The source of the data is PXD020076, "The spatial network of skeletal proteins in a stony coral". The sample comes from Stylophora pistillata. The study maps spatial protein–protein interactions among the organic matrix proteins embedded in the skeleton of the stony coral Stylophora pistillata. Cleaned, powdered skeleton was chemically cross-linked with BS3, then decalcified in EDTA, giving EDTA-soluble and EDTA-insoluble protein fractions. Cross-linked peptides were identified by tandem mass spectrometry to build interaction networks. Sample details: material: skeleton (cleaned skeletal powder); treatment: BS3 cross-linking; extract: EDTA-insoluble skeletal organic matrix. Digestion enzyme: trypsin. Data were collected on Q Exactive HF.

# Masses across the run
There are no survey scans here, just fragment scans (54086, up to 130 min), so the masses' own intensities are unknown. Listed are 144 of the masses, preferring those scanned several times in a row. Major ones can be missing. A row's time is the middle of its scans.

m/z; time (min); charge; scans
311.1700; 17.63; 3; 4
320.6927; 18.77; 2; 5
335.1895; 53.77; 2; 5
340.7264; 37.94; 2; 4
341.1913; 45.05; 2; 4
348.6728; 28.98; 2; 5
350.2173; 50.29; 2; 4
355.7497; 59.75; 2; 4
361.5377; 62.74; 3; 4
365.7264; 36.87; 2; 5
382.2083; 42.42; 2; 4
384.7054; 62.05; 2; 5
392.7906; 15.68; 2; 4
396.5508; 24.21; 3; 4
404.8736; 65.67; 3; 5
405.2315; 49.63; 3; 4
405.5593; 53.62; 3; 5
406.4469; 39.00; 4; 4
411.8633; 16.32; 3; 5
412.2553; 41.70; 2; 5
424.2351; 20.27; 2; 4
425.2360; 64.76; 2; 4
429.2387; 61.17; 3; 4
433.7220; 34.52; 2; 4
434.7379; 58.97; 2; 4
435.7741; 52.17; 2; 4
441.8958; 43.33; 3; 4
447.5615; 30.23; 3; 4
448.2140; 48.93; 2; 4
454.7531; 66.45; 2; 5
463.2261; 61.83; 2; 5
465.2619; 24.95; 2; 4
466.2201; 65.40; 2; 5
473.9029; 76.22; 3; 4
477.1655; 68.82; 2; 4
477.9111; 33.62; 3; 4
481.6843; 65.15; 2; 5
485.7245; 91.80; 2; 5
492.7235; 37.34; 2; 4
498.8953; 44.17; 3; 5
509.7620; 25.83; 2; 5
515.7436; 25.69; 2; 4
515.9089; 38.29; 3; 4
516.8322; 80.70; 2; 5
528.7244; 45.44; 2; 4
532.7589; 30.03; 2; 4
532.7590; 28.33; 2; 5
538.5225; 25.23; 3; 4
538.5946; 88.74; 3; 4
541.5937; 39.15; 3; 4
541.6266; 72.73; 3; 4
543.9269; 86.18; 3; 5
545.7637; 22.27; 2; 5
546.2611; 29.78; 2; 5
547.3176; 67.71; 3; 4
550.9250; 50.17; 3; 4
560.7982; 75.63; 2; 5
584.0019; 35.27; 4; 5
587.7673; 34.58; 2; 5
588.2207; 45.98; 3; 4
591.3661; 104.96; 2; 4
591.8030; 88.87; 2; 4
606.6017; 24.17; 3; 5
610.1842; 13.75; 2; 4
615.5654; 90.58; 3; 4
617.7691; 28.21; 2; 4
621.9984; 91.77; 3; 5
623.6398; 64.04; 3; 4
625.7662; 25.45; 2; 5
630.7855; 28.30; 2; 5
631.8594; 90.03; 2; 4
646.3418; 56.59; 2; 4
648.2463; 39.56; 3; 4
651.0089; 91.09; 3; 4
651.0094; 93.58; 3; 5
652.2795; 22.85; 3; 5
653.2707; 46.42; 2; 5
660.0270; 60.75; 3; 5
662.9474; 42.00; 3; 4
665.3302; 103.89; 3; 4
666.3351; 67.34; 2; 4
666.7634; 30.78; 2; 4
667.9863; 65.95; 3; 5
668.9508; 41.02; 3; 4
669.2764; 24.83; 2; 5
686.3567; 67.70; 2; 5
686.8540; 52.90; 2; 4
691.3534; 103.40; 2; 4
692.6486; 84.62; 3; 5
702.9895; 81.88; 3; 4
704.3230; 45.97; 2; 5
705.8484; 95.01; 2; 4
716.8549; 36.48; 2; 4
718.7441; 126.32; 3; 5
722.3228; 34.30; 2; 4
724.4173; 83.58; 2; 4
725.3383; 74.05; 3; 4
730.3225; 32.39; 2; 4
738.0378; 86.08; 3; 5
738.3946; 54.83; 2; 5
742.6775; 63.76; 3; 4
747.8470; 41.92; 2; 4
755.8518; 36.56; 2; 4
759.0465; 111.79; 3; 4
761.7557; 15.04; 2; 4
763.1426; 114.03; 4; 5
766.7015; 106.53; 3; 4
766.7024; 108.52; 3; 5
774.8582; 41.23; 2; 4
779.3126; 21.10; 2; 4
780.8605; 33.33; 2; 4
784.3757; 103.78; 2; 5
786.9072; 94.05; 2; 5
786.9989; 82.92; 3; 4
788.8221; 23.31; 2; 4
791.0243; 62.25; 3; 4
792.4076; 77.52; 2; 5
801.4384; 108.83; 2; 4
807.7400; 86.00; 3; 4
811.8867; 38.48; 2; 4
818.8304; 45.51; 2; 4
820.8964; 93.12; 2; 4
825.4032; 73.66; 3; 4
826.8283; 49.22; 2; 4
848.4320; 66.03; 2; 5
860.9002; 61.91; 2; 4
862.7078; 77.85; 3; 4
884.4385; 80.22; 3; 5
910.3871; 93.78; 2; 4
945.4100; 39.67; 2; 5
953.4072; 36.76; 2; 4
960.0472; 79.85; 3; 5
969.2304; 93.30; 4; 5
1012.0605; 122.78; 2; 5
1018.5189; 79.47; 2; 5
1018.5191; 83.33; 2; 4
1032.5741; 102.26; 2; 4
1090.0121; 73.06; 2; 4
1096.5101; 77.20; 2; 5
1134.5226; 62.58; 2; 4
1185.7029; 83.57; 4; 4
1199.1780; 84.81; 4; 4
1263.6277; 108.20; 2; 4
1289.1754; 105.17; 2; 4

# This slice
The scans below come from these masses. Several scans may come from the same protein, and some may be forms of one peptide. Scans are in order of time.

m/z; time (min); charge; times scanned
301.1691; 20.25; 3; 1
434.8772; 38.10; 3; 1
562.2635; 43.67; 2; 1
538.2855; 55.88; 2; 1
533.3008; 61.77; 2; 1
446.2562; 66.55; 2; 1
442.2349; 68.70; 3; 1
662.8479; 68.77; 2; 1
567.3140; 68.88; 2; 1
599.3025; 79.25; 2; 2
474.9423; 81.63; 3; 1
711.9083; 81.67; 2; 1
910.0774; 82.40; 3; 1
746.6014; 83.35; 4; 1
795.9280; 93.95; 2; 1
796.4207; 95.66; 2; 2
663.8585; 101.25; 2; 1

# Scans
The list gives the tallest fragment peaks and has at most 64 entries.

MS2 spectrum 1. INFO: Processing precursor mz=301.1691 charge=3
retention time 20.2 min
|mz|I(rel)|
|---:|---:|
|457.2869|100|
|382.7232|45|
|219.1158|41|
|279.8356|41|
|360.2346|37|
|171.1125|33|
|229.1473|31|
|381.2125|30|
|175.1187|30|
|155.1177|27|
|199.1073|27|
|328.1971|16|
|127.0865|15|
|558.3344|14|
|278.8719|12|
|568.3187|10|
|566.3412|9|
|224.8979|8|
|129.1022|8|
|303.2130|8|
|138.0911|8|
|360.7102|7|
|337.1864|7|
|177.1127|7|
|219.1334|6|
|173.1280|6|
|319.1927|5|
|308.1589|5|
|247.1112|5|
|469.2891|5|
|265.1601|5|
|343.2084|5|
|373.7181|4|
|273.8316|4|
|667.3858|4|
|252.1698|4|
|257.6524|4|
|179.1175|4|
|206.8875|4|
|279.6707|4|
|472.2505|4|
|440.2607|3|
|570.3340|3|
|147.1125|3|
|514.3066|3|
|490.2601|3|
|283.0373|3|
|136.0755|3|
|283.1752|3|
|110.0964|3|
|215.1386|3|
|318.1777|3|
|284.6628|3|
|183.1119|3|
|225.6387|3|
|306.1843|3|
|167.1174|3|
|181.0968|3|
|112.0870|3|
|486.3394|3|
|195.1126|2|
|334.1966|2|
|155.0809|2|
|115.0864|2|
Ion assignments: y1 +R at 175.1187, y2 +K at 303.2130, y3 +G at 360.2346, y4 +P at 457.2869, y4^2 at 229.1473, y5 +T at 558.3344, y5^2 at 279.6707, y6^2 +P at 328.1971, y6^3 at 219.1334, b2 +M(ox)V at 247.1112, y3-NH3 at 343.2084, y4-NH3 at 440.2607, y6-H2O^2 at 319.1927, b2-CH4SO at 183.1119, b4-CH4SO at 381.2125, a2 at 219.1158, precursor-CH4SO^3 at 279.8356, internal PG-CO at 127.0865, internal PG at 155.0809, internal PT-CO at 171.1125, internal PT-H2O at 181.0968, internal PT at 199.1073, internal PGK at 283.1752, imm(R-NH3) at 112.0870
Peptide: M(ox)VPTPGKR (0.99)
Source protein: Calsyntenin-2 (CLSTN2, A0A2B4S5H8)

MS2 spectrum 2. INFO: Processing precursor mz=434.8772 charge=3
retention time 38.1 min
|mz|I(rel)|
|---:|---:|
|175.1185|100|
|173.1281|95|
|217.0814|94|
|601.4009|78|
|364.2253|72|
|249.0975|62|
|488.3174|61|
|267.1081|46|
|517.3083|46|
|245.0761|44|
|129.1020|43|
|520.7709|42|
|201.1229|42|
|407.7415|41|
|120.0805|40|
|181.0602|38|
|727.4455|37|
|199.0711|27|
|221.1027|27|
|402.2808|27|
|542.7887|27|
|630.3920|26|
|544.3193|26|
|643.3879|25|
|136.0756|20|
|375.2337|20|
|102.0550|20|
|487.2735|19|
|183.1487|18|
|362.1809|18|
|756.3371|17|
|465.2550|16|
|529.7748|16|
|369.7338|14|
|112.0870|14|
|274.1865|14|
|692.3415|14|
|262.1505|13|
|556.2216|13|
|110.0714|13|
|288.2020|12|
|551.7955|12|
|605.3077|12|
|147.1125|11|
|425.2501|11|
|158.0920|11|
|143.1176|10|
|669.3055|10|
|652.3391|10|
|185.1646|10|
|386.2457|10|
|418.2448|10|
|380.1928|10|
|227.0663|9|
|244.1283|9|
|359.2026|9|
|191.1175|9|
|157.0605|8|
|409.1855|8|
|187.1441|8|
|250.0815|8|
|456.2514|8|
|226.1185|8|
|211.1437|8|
Ion assignments: y1 +R at 175.1185, y2 +V at 274.1865, y3 +K at 402.2808, y4 +D at 517.3083, y5 +I at 630.3920, y6 +P at 727.4455, y6^2 at 364.2253, y7^2 +S at 407.7415, y8^2 +D at 465.2550, y9^2 +E at 529.7748, b2 +DE at 245.0761, y1-NH3 at 158.0920, y8-H2O^2 at 456.2514, y9-H2O^2 at 520.7709, b2-H2O at 227.0663, a2 at 217.0814, imm(E) at 102.0550, imm(R-NH3) at 112.0870
Peptide: DEEDSPIDKVR (0.99)
Source protein: Calsyntenin-2 (CLSTN2, A0A2B4S5H8)

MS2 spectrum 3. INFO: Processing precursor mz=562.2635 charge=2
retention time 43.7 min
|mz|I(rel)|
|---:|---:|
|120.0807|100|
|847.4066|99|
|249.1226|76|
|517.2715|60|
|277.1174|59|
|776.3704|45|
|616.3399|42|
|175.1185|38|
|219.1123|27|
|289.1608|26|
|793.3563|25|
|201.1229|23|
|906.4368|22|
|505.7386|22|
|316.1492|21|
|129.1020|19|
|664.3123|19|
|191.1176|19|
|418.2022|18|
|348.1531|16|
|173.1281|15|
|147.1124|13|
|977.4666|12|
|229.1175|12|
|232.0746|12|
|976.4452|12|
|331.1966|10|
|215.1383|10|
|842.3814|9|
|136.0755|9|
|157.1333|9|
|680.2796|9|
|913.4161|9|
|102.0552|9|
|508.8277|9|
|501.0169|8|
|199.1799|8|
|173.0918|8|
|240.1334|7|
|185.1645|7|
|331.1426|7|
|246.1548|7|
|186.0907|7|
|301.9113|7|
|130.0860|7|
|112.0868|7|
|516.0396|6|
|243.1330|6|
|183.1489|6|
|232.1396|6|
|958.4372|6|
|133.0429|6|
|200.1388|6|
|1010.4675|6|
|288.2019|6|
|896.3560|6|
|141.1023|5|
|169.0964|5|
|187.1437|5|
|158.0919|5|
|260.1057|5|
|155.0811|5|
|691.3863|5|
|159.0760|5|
Ion assignments: y1 +R at 175.1185, y2 +G at 232.1396, y3 +G at 289.1608, y4 +E at 418.2022, y5 +V at 517.2715, y6 +V at 616.3399, y7 +C(cam) at 776.3704, y8 +A at 847.4066, y9 +E at 976.4452, b2 +FE at 277.1174, b3 +A at 348.1531, y1-NH3 at 158.0919, y9-H2O at 958.4372, a2 at 249.1226, internal VE-CO at 201.1229, internal VE at 229.1175, internal AC(cam) at 232.0746, internal C(cam)V at 260.1057, internal AC(cam)V at 331.1426, imm(E) at 102.0552, imm(R-NH3) at 112.0868, imm(F) at 120.0807, imm(C(cam)) at 133.0429
Peptide: FEAC(cam)VVEGGR (0.99)
Source protein: Deleted in malignant brain tumors 1 protein (DMBT1, A0A2B4RLK6)

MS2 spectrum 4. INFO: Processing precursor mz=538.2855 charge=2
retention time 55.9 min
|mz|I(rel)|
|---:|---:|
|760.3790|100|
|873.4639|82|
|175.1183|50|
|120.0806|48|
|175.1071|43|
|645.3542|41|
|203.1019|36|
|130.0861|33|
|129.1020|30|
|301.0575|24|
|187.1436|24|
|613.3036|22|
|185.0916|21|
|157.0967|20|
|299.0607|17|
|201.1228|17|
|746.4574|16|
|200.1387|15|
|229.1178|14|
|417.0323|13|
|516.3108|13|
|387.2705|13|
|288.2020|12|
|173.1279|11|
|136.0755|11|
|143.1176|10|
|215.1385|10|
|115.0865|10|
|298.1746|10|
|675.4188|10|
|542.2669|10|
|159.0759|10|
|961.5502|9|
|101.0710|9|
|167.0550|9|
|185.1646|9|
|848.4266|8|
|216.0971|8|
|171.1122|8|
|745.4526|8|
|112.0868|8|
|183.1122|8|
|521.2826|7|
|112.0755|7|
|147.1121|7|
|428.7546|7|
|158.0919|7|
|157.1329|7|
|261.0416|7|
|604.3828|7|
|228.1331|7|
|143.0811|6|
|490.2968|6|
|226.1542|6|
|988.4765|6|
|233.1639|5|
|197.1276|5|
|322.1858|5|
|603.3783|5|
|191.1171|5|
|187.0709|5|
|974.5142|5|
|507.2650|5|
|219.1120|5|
Ion assignments: y1 +R at 175.1183, y2 +L at 288.2020, y3 +V at 387.2705, y4 +Q(deam) at 516.3108, y5 +E at 645.3542, y6 +D at 760.3790, y7 +L at 873.4639, y8 +T at 974.5142, b2 +TT at 203.1019, y1-NH3 at 158.0919, b2-H2O at 185.0916, b3-H2O at 298.1746, a2 at 175.1071, internal TL-CO at 187.1436, internal TL-H2O at 197.1276, internal LD-CO at 201.1228, internal TL at 215.1385, internal LD at 229.1178, imm(R-NH3) at 112.0868
Peptide: TTLDEQ(deam)VLR (0.99)
Source protein: Calsyntenin-2 (CLSTN2, A0A2B4S5H8)

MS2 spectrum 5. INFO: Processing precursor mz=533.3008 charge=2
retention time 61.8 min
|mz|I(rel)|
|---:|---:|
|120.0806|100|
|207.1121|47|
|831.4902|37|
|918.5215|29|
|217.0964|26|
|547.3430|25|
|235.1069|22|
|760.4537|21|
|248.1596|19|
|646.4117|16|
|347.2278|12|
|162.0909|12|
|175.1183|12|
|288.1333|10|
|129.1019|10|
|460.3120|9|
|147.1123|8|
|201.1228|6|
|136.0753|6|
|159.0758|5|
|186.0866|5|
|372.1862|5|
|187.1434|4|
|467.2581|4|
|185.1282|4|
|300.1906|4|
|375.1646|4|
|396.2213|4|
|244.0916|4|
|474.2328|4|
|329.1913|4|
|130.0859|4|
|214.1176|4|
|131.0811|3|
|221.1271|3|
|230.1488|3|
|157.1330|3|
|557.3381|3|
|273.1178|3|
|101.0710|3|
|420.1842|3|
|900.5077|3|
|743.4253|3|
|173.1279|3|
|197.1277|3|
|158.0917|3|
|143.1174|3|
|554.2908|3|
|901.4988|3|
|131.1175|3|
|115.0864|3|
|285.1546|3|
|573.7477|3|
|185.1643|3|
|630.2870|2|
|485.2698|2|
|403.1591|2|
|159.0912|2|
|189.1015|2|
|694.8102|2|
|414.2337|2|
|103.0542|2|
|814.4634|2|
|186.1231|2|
Ion assignments: y1 +K at 147.1123, y2 +T at 248.1596, y3 +V at 347.2278, y4 +L at 460.3120, y5 +S at 547.3430, y6 +V at 646.4117, y7 +N at 760.4537, y8 +A at 831.4902, y9 +S at 918.5215, b2 +FS at 235.1069, b4 +AN at 420.1842, y1-H2O at 129.1019, y1-NH3 at 130.0859, y2-H2O at 230.1488, y7-NH3 at 743.4253, y8-NH3 at 814.4634, y9-H2O at 900.5077, y9-NH3 at 901.4988, b2-H2O at 217.0964, b3-H2O at 288.1333, b4-NH3 at 403.1591, a2 at 207.1121, internal SA-CO at 131.0811, internal AN-CO at 158.0917, internal SA at 159.0758, internal SL-CO at 173.1279, internal AN at 186.0866, internal NV-CO at 186.1231, internal SL at 201.1228, internal NV at 214.1176, internal SAN at 273.1178, internal ANV at 285.1546, internal VSL at 300.1906, internal SANV at 372.1862, internal NVSL at 414.2337, imm(F) at 120.0806
Peptide: FSANVSLVTK (0.99)
Source protein: Calsyntenin-2 (CLSTN2, A0A2B4S5H8)

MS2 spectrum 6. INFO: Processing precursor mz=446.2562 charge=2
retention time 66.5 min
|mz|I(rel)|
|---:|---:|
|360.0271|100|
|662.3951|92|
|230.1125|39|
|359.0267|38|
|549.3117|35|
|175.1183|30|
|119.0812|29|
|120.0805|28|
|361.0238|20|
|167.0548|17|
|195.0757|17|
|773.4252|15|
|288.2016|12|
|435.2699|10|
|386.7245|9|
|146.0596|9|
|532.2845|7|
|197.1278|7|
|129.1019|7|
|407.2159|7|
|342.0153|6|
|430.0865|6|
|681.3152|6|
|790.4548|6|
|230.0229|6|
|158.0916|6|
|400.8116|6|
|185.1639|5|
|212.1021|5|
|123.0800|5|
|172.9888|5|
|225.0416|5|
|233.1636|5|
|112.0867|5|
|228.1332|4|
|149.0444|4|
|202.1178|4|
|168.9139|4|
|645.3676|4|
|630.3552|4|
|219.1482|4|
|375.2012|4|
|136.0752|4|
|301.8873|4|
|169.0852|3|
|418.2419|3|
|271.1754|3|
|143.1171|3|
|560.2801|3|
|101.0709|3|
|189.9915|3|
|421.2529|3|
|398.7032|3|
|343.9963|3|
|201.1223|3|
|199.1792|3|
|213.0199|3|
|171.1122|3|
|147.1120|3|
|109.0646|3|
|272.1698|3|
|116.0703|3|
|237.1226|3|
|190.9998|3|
Ion assignments: y1 +R at 175.1183, y2 +L at 288.2016, y3 +F at 435.2699, y4 +N at 549.3117, y5 +L at 662.3951, y6 +Q at 790.4548, b2 +TQ at 230.1125, y1-NH3 at 158.0916, y2-NH3 at 271.1754, y3-NH3 at 418.2419, y4-NH3 at 532.2845, y5-NH3 at 645.3676, y6-NH3 at 773.4252, b2-H2O at 212.1021, a2 at 202.1178, internal LN at 228.1332, internal LNF at 375.2012, imm(Q) at 101.0709, imm(R-NH3) at 112.0867, imm(F) at 120.0805
Peptide: TQLNFLR (0.99)
Source protein: Collagen alpha-2(I) chain (Col1a2, A0A2B4S5S8)

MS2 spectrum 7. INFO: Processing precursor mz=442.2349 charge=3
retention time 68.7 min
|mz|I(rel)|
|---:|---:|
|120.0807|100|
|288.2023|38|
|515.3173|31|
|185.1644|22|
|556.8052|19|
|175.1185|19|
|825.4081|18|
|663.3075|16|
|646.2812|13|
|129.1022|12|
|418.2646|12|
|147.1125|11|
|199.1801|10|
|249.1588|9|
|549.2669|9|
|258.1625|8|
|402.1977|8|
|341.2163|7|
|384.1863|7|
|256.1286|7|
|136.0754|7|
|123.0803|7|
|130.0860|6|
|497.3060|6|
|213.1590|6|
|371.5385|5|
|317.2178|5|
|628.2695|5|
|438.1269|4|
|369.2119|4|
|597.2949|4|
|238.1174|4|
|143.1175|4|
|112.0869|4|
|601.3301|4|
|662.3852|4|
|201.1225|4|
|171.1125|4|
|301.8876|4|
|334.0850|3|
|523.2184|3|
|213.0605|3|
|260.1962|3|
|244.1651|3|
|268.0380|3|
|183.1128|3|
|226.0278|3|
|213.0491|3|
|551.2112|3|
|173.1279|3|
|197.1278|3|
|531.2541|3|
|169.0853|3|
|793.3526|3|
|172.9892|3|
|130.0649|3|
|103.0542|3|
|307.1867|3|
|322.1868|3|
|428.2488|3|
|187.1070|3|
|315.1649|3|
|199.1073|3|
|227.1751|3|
Ion assignments: y1 +K at 147.1125, y2 +I at 260.1962, y3 +G at 317.2178, y4 +T at 418.2646, y5 +P at 515.3173, y5^2 at 258.1625, y6 +F at 662.3852, b3 +KGE at 315.1649, b4 +S at 402.1977, b5 +F at 549.2669, b6 +N at 663.3075, y1-H2O at 129.1022, y1-NH3 at 130.0860, y4-NH3^2 at 201.1225, y5-H2O at 497.3060, y5-H2O^2 at 249.1588, b4-H2O at 384.1863, b5-H2O at 531.2541, b6-NH3 at 646.2812, b7-NH3 at 793.3526, internal GI-CO at 143.1175, internal GI at 171.1125, internal PT at 199.1073, internal PTG-H2O at 238.1174, internal PTG at 256.1286, internal PTGI at 369.2119, imm(F) at 120.0807
Peptide: KGESFNFPTGIK (0.99)
Source protein: Calsyntenin-2 (CLSTN2, A0A2B4S5H8)

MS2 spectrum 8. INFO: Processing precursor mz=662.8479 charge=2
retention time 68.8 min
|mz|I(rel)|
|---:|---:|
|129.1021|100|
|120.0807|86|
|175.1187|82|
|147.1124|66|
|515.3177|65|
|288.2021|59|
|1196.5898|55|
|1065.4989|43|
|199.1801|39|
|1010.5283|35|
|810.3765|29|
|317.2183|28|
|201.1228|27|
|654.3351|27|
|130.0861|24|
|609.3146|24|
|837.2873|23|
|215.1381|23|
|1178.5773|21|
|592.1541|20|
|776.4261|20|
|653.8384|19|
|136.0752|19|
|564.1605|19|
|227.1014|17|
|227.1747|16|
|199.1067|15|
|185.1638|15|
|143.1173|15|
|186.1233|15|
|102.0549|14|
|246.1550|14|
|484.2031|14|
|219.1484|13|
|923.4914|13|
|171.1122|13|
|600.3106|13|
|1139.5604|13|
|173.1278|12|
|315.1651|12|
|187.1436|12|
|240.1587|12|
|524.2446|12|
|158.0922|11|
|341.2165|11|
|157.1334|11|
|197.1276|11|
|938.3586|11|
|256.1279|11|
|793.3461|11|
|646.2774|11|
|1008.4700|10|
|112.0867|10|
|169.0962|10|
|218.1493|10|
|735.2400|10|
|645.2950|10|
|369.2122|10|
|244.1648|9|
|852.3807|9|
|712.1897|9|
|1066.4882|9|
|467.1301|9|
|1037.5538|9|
The same neutral mass as scan 7, in a different charge state and at about the same time. The peaks in common include that scan's b3, y1, y3 and y5.
Ion assignments: y1 +K at 147.1124, y3 +GI at 317.2183, y5 +PT at 515.3177, y7 +NF at 776.4261, y8 +F at 923.4914, y9 +S at 1010.5283, y10 +E at 1139.5604, y11 +G at 1196.5898, b2 +KG at 186.1233, b3 +E at 315.1651, b7 at 810.3765, b9 +PT at 1008.4700, b10 +G at 1065.4989, b11 +I at 1178.5773, y1-H2O at 129.1021, y1-NH3 at 130.0861, b2-NH3 at 169.0962, b6-H2O at 645.2950, b6-NH3 at 646.2774, b7-NH3 at 793.3461, b10-H2O^2 at 524.2446, precursor-H2O^2 at 653.8384, precursor-NH3^2 at 654.3351, internal GI-CO at 143.1173, internal GI at 171.1122, internal PT at 199.1067, internal PTG at 256.1279, internal PTGI at 369.2122, imm(E) at 102.0549, imm(F) at 120.0807
Peptide: KGESFNFPTGIK (0.99)
Source protein: Calsyntenin-2 (CLSTN2, A0A2B4S5H8)

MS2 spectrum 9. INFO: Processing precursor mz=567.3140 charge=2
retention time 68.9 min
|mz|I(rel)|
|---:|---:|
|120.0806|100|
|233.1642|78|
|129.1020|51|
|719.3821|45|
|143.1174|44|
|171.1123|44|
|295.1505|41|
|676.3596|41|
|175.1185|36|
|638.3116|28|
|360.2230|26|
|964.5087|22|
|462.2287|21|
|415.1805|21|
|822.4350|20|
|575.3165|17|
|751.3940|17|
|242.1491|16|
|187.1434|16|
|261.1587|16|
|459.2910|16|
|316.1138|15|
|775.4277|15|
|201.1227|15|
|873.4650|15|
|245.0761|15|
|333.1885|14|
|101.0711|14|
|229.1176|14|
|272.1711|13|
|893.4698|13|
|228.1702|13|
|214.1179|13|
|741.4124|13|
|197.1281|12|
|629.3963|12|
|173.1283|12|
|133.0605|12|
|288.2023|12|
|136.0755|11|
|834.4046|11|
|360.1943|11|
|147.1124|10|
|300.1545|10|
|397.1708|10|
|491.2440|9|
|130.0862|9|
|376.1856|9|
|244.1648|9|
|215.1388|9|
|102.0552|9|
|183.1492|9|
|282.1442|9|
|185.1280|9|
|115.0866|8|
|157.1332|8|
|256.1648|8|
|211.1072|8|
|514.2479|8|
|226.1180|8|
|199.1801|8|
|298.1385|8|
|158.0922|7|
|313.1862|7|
Ion assignments: y1 +N at 133.0605, y3 +KV at 360.2230, y4 +V at 459.2910, y6 +AV at 629.3963, y8 +DE at 873.4650, b2 +FL at 261.1587, b3 +D at 376.1856, y2-H2O at 214.1179, y7-NH3 at 741.4124, a2 at 233.1642, internal EAV-H2O at 282.1442, internal EAV at 300.1545, internal DEA at 316.1138, internal DEAV at 415.1805, imm(E) at 102.0552, imm(F) at 120.0806
Peptide: FLDEAVVKVN (0.85) / none of these (0.15)
Source protein: Calsyntenin-2 (CLSTN2, A0A2B4S5H8)

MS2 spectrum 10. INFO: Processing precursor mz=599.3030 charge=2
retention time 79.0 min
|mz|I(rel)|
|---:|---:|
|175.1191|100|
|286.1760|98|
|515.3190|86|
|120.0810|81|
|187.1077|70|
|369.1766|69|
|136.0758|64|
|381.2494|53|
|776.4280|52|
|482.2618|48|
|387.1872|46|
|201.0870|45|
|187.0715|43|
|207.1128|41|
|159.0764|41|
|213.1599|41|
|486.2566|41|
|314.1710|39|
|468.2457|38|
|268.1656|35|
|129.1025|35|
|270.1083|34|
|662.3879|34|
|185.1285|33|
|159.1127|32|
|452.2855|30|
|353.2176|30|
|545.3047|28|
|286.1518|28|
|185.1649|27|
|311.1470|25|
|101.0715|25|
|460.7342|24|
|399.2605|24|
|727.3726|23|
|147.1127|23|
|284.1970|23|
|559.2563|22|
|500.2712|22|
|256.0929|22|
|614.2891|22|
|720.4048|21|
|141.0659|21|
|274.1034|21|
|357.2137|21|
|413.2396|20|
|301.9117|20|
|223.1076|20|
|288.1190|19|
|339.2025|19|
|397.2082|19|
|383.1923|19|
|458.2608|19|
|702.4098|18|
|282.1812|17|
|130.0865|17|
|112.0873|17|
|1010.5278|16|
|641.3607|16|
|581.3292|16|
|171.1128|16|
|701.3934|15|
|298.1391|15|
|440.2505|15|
Ion assignments: y1 +K at 147.1127, y5 at 515.3190, y6 +F at 662.3879, y7 +N at 776.4280, y9 +SF at 1010.5278, b2 +GE at 187.0715, b3 +S at 274.1034, y1-H2O at 129.1025, y1-NH3 at 130.0865, b3-H2O at 256.0929, a2 at 159.0764, imm(F) at 120.0810
Peptide: GESFNFPTGIK isolated at M+1 (0.99)
Source protein: Calsyntenin-2 (CLSTN2, A0A2B4S5H8)

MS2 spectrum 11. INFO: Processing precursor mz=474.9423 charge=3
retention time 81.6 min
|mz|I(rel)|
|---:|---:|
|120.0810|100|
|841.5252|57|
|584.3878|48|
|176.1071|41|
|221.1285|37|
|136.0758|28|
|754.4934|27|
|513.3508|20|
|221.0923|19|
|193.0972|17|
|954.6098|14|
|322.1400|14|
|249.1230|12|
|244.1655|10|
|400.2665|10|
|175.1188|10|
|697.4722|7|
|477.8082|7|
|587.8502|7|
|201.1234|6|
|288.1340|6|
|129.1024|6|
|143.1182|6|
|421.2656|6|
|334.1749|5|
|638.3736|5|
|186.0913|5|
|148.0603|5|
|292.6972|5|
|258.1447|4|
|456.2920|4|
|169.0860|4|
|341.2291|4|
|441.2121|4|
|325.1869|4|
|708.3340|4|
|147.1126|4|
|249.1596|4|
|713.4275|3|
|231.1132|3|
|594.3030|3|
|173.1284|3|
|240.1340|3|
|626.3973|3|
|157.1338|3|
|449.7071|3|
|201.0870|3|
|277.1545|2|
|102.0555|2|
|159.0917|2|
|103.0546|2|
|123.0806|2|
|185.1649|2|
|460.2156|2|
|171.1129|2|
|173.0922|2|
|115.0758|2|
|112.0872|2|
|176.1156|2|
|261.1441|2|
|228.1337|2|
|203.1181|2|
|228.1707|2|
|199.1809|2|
Ion assignments: y1 +K at 147.1126, y2 +P at 244.1655, y3 +R at 400.2665, y4 +I at 513.3508, y5 +A at 584.3878, y5^2 at 292.6972, y6 +L at 697.4722, y7 +G at 754.4934, y8 +S at 841.5252, y8^2 at 421.2656, y9 +L at 954.6098, y9^2 at 477.8082, y11^2 +GY at 587.8502, y12^2 +T at 638.3736, b2 +FT at 249.1230, y1-H2O at 129.1024, b2-H2O at 231.1132, b3-H2O at 288.1340, b7-H2O at 708.3340, a2 at 221.1285, internal GL-CO at 143.1182, internal GL at 171.1129, internal LS-CO at 173.1284, internal GY-CO at 193.0972, internal LS at 201.1234, internal GY at 221.0923, internal LSG-H2O at 240.1340, internal YL-CO at 249.1596, internal LSG at 258.1447, internal YL at 277.1545, internal TGY at 322.1400, internal GYL at 334.1749, internal AIR at 341.2291, imm(R-NH3) at 112.0872, imm(F) at 120.0810, imm(Y) at 136.0758
Peptide: FTGYLSGLAIRPK (0.99)
Source protein: Calsyntenin-2 (CLSTN2, A0A2B4S5H8)

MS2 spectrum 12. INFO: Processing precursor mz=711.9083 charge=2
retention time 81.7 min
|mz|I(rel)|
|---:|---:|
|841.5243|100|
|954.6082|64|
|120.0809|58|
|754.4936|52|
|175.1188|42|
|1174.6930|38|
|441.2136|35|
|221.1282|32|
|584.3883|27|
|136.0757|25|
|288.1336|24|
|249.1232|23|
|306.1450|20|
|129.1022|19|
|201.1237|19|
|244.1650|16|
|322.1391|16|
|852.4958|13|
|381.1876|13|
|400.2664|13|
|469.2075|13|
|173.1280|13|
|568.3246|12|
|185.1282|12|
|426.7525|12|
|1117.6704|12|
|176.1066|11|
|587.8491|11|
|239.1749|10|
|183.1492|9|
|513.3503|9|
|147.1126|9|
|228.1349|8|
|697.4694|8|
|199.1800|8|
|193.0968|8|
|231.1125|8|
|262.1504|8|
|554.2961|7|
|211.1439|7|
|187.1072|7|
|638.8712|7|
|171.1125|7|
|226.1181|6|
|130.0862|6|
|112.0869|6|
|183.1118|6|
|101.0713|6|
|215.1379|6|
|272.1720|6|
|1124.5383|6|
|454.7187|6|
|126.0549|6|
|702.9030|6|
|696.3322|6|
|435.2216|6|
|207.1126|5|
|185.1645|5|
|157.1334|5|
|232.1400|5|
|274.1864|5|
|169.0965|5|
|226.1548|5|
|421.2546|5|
Same neutral mass as scan 11, at another charge and at about the same time. Recurring here: scan 11's y3, y4, y5, y6, y7, y8, y9 and y11^2.
Ion assignments: y1 +K at 147.1126, y2 +P at 244.1650, y3 +R at 400.2664, y4 +I at 513.3503, y5 +A at 584.3883, y6 +L at 697.4694, y7 +G at 754.4936, y8 +S at 841.5243, y9 +L at 954.6082, y10 +Y at 1117.6704, y11 +G at 1174.6930, y11^2 at 587.8491, b2 +FT at 249.1232, b3 +G at 306.1450, b4 +Y at 469.2075, y1-H2O at 129.1022, y1-NH3 at 130.0862, y2-H2O at 226.1548, b2-H2O at 231.1125, b3-H2O at 288.1336, a2 at 221.1282, a4 at 441.2136, precursor-H2O^2 at 702.9030, internal LA-CO at 157.1334, internal GL at 171.1125, internal LS-CO at 173.1280, internal LS-H2O at 183.1118, internal LA at 185.1282, internal LS at 201.1237, internal TGY at 322.1391, internal TGYL at 435.2216, imm(R-NH3) at 112.0869, imm(F) at 120.0809, imm(Y) at 136.0757
Peptide: FTGYLSGLAIRPK (0.99)
Source protein: Calsyntenin-2 (CLSTN2, A0A2B4S5H8)

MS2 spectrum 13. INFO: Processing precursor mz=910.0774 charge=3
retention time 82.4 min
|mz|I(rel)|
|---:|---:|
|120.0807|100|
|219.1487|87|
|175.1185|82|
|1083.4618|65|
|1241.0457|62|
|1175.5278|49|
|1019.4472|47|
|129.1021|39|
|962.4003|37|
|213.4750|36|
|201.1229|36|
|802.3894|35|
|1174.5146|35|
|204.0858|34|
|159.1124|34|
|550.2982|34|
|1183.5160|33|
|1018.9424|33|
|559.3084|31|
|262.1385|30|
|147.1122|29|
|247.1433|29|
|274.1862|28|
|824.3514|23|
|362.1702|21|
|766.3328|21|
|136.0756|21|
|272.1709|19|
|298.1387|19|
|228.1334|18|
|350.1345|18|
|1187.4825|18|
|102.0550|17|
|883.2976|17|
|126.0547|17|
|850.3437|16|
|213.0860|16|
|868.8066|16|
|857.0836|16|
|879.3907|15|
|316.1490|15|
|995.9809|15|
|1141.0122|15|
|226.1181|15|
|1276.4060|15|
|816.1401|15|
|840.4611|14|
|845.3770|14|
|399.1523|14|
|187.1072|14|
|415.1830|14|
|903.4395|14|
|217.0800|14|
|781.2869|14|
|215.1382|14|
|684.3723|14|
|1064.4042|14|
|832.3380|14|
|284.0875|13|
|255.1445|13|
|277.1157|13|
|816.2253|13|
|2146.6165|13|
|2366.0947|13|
Ion assignments: y1 +K at 147.1122, y2 +D at 262.1385, y5 +SPI at 559.3084, y13^2 at 766.3328, y16^2 +NYD at 962.4003, y17^2 +I at 1018.9424, y18^2 +E at 1083.4618, y20^2 +SL at 1183.5160, y21^2 +D at 1241.0457, b2 +VF at 247.1433, b3 +D at 362.1702, y1-H2O at 129.1021, y20-H2O^2 at 1174.5146, a2 at 219.1487, internal DSL-H2O at 298.1387, internal DSL at 316.1490, internal FDS at 350.1345, imm(E) at 102.0550, imm(F) at 120.0807, imm(Y) at 136.0756, y17^2 13C at 1019.4472
Peptide: VFDSLEINYDAC(cam)PRDEEDSPIDK isolated at M+1 (0.90)
Source protein: Calsyntenin-2 (CLSTN2, A0A2B4S5H8)

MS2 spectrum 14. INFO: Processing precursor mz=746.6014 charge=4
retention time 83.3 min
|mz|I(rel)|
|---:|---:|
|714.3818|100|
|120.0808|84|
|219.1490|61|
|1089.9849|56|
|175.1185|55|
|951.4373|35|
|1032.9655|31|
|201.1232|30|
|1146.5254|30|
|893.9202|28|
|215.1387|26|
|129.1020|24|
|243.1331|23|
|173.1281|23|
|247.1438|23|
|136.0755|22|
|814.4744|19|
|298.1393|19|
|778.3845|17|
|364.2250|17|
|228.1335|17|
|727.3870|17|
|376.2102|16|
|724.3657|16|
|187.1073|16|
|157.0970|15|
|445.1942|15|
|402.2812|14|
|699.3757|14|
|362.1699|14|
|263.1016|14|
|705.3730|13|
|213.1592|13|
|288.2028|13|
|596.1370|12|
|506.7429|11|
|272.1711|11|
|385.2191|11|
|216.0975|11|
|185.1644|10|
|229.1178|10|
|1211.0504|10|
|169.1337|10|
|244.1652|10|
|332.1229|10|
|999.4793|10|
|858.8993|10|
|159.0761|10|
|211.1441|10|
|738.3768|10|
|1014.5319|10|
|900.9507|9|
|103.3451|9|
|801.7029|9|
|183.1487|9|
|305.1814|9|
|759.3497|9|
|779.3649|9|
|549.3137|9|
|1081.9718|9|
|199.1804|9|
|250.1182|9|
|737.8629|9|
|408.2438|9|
Ion assignments: y1 +R at 175.1185, y3 +KV at 402.2812, y6^2 +PID at 364.2250, y7 +S at 814.4744, y13^2 at 778.3845, y15^2 +AC(cam) at 893.9202, y16^2 +D at 951.4373, y17^2 +Y at 1032.9655, y18^2 +N at 1089.9849, y19^2 +I at 1146.5254, y20^2 +E at 1211.0504, b2 +VF at 247.1438, b3 +D at 362.1699, a2 at 219.1490, internal SL-CO at 173.1281, internal PI-CO at 183.1487, internal SL at 201.1232, internal PI at 211.1441, internal LE-CO at 215.1387, internal IN at 228.1335, internal ID at 229.1178, internal LE at 243.1331, internal FD at 263.1016, internal DSLE at 445.1942, imm(F) at 120.0808, imm(Y) at 136.0755
Peptide: VFDSLEINYDAC(cam)PRDEEDSPIDKVR isolated at M+1 (0.99)
Source protein: Calsyntenin-2 (CLSTN2, A0A2B4S5H8)

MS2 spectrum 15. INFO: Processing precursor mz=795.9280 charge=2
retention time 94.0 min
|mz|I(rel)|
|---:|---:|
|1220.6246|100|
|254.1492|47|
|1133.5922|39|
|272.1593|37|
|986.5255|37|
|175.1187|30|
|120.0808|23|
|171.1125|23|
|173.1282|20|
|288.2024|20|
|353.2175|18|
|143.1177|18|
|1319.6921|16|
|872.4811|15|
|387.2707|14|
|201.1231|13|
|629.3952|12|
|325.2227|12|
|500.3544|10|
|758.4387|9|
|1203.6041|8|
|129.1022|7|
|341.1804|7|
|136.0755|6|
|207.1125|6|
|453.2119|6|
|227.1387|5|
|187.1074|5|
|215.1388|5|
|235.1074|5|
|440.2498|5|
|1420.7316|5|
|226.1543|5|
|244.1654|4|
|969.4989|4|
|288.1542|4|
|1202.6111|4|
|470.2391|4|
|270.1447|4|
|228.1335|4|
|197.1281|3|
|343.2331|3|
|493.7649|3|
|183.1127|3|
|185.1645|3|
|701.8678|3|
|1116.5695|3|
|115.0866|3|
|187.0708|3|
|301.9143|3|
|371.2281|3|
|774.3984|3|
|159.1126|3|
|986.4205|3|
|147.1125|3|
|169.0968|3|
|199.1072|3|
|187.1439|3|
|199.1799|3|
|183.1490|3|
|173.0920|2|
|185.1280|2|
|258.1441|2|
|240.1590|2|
Ion assignments: y1 +R at 175.1187, y2 +I at 288.2024, y3 +V at 387.2707, y4 +L at 500.3544, y5 +E at 629.3952, y6 +E at 758.4387, y7 +N at 872.4811, y8 +N at 986.5255, y8^2 at 493.7649, y9 +F at 1133.5922, y10 +S at 1220.6246, y11 +V at 1319.6921, y12 +T at 1420.7316, b2 +GL at 171.1125, b3 +T at 272.1593, b4 +V at 371.2281, y8-NH3 at 969.4989, y9-NH3 at 1116.5695, y10-H2O at 1202.6111, y10-NH3 at 1203.6041, y12-H2O^2 at 701.8678, b3-H2O at 254.1492, b4-H2O at 353.2175, b5-H2O at 440.2498, a2 at 143.1177, a3 at 244.1654, a4 at 343.2331, internal VS-CO at 159.1126, internal VS-H2O at 169.0968, internal TV-CO at 173.1282, internal TV-H2O at 183.1127, internal VS at 187.1074, internal LT-CO at 187.1439, internal LT-H2O at 197.1281, internal TV at 201.1231, internal SF-CO at 207.1125, internal LT at 215.1388, internal SF at 235.1074, internal TVS-H2O at 270.1447, internal TVS at 288.1542, imm(F) at 120.0808
Peptide: GLTVSFNNEELVIR (0.99)
Source protein: Calsyntenin-2 (CLSTN2, A0A2B4S5H8)

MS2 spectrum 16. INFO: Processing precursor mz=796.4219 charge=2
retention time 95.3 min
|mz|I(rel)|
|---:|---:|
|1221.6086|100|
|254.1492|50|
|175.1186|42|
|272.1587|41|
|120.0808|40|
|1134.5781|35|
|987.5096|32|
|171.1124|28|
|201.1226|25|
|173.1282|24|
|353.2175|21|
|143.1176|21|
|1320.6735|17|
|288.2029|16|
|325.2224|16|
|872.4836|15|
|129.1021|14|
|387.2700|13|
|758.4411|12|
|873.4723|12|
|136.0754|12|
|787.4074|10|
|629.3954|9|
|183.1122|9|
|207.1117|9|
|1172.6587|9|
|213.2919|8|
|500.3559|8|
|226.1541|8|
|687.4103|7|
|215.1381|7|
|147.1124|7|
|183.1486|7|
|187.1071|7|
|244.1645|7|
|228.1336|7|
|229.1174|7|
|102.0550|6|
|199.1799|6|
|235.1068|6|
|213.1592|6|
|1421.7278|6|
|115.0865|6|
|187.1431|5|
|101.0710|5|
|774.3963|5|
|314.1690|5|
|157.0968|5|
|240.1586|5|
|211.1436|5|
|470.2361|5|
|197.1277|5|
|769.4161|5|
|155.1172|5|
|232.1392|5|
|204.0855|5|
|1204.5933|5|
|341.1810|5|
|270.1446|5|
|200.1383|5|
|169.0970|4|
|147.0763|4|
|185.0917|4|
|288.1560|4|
Relative to scan 15, this peptide measures about 0.99 Da heavier. The peaks in common include scan 15's b3, y1, y2, y3, y4, y5, y6 and y7. Moved by the same mass: that scan's y8 to 987.5096, y9 to 1134.5781, y10 to 1221.6086, y11 to 1320.6735, y12 to 1421.7278.
Ion assignments: y1 +R at 175.1186, y2 +I at 288.2029, y3 +V at 387.2700, y4 +L at 500.3559, y5 +E at 629.3954, y6 +E at 758.4411, y7 +N at 872.4836, y8 +N(deam) at 987.5096, y9 +F at 1134.5781, y10 +S at 1221.6086, y11 +V at 1320.6735, y12 +T at 1421.7278, b2 +GL at 171.1124, b3 +T at 272.1587, y10-NH3 at 1204.5933, b3-H2O at 254.1492, b4-H2O at 353.2175, a2 at 143.1176, a3 at 244.1645, precursor-H2O^2 at 787.4074, internal VS-H2O at 169.0970, internal TV-CO at 173.1282, internal TV-H2O at 183.1122, internal VS at 187.1071, internal LT-CO at 187.1431, internal LT-H2O at 197.1277, internal TV at 201.1226, internal SF-CO at 207.1117, internal LV at 213.1592, internal LT at 215.1381, internal SF at 235.1068, internal TVS-H2O at 270.1446, internal TVS at 288.1560, imm(E) at 102.0550, imm(F) at 120.0808
Peptide: GLTVSFN(deam)NEELVIR (0.80) / GLTVSFNN(deam)EELVIR (0.20)
These differ only in where the modification sits.
Source protein: Calsyntenin-2 (CLSTN2, A0A2B4S5H8)

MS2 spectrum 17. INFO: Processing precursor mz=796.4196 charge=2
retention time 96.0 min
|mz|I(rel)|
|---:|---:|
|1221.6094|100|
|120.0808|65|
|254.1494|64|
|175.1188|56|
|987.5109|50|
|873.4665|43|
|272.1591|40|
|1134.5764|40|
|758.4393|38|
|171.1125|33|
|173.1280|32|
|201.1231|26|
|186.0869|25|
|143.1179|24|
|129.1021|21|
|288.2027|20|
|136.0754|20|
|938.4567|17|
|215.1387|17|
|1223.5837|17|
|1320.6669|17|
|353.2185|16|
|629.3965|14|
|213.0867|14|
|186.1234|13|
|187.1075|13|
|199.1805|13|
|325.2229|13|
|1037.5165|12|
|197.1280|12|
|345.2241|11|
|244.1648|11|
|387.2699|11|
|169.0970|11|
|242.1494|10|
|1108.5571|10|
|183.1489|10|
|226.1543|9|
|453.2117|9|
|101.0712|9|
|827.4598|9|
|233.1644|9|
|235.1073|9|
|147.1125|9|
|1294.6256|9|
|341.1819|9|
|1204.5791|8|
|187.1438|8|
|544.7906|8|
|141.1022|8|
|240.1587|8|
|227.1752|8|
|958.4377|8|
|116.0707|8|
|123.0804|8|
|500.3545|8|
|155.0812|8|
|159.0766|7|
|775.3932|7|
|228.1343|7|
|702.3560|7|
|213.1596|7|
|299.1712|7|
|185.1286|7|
Compared with scan 15, the neutral mass is about 0.98 Da heavier. The peaks in common include scan 15's b2, b3, y1, y2, y3, y4, y5 and y6. Moved by the same mass: that scan's y7 to 873.4665, y8 to 987.5109, y9 to 1134.5764, y10 to 1221.6094, y11 to 1320.6669.
Ion assignments: y1 +R at 175.1188, y2 +I at 288.2027, y3 +V at 387.2699, y4 +L at 500.3545, y5 +E at 629.3965, y6 +E at 758.4393, y7 +N(deam) at 873.4665, y8 +N at 987.5109, y9 +F at 1134.5764, y10 +S at 1221.6094, y11 +V at 1320.6669, b2 +GL at 171.1125, b3 +T at 272.1591, y10-NH3 at 1204.5791, b3-H2O at 254.1494, b4-H2O at 353.2185, a2 at 143.1179, a3 at 244.1648, internal VS-H2O at 169.0970, internal TV-CO at 173.1280, internal VS at 187.1075, internal LT-CO at 187.1438, internal LT-H2O at 197.1280, internal TV at 201.1231, internal LV at 213.1596, internal LT at 215.1387, internal SF at 235.1073, imm(F) at 120.0808
Peptide: GLTVSFNN(deam)EELVIR (0.99)
Source protein: Calsyntenin-2 (CLSTN2, A0A2B4S5H8)

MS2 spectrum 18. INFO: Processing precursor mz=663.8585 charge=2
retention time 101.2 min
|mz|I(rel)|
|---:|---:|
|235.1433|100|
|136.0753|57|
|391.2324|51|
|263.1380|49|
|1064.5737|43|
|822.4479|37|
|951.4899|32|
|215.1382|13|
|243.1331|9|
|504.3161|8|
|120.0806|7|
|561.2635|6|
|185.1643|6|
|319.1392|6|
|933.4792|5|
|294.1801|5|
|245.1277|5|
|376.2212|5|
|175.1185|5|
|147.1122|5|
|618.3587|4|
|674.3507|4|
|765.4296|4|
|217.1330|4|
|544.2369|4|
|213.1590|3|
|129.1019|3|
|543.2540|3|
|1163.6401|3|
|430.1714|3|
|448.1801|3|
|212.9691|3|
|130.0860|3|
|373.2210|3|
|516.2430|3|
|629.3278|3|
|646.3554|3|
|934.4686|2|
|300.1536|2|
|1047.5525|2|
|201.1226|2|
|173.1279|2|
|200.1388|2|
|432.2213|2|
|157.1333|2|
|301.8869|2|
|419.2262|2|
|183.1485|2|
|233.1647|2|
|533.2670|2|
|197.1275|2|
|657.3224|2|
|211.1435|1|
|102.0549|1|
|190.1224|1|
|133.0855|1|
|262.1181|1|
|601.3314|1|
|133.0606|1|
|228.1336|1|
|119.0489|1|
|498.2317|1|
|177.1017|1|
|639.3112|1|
Ion assignments: y1 +K at 147.1122, y2 +F at 294.1801, y3 +P at 391.2324, y4 +L at 504.3161, y5 +N at 618.3587, y6 +F at 765.4296, y7 +G at 822.4479, y8 +E at 951.4899, y9 +I at 1064.5737, y10 +V at 1163.6401, b2 +YV at 263.1380, b3 +I at 376.2212, y1-H2O at 129.1019, y1-NH3 at 130.0860, y3-H2O at 373.2210, y5-NH3 at 601.3314, y8-H2O at 933.4792, y8-NH3 at 934.4686, y9-NH3 at 1047.5525, b2-H2O at 245.1277, a2 at 235.1433, internal LP-CO at 183.1485, internal VI-CO at 185.1643, internal NL-CO at 200.1388, internal LP at 211.1435, internal VI at 213.1590, internal IE-CO at 215.1382, internal NL at 228.1336, internal IE at 243.1331, internal FN at 262.1181, internal IEG at 300.1536, internal GFN at 319.1392, internal GFNL at 432.2213, internal EGFN at 448.1801, imm(E) at 102.0549, imm(F) at 120.0806, imm(Y) at 136.0753
Peptide: YVIEGFNLPFK (0.99)
Source protein: Calsyntenin-2 (CLSTN2, A0A2B4S5H8)

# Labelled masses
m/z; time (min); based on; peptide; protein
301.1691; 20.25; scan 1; M(ox)VPTPGKR; CLSTN2
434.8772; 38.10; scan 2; DEEDSPIDKVR; CLSTN2
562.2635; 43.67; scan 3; FEAC(cam)VVEGGR; DMBT1
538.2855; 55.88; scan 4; TTLDEQ(deam)VLR; CLSTN2
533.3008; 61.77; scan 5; FSANVSLVTK; CLSTN2
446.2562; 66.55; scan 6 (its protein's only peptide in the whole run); TQLNFLR; Col1a2 (rests on one peptide)
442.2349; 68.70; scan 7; KGESFNFPTGIK; CLSTN2
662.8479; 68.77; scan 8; KGESFNFPTGIK; CLSTN2
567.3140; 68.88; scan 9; FLDEAVVKVN; CLSTN2
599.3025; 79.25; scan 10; GESFNFPTGIK isolated at M+1; CLSTN2
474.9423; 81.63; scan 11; FTGYLSGLAIRPK; CLSTN2
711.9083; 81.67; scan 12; FTGYLSGLAIRPK; CLSTN2
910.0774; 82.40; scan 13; VFDSLEINYDAC(cam)PRDEEDSPIDK isolated at M+1; CLSTN2
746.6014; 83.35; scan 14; VFDSLEINYDAC(cam)PRDEEDSPIDKVR isolated at M+1; CLSTN2
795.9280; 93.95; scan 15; GLTVSFNNEELVIR; CLSTN2
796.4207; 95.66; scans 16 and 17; GLTVSFNN(deam)EELVIR; CLSTN2
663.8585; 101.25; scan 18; YVIEGFNLPFK; CLSTN2

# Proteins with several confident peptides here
- Scans 1, 2, 4, 5, 7, 8, 9, 10, 11, 12, 13, 14, 15, 16, 17 and 18: 12 peptides of Calsyntenin-2 (CLSTN2, A0A2B4S5H8). These scans cover residues 273-283, 376-385, 590-611, 665-672, 728-762, 767-778 and 784-797 of its 993 residues.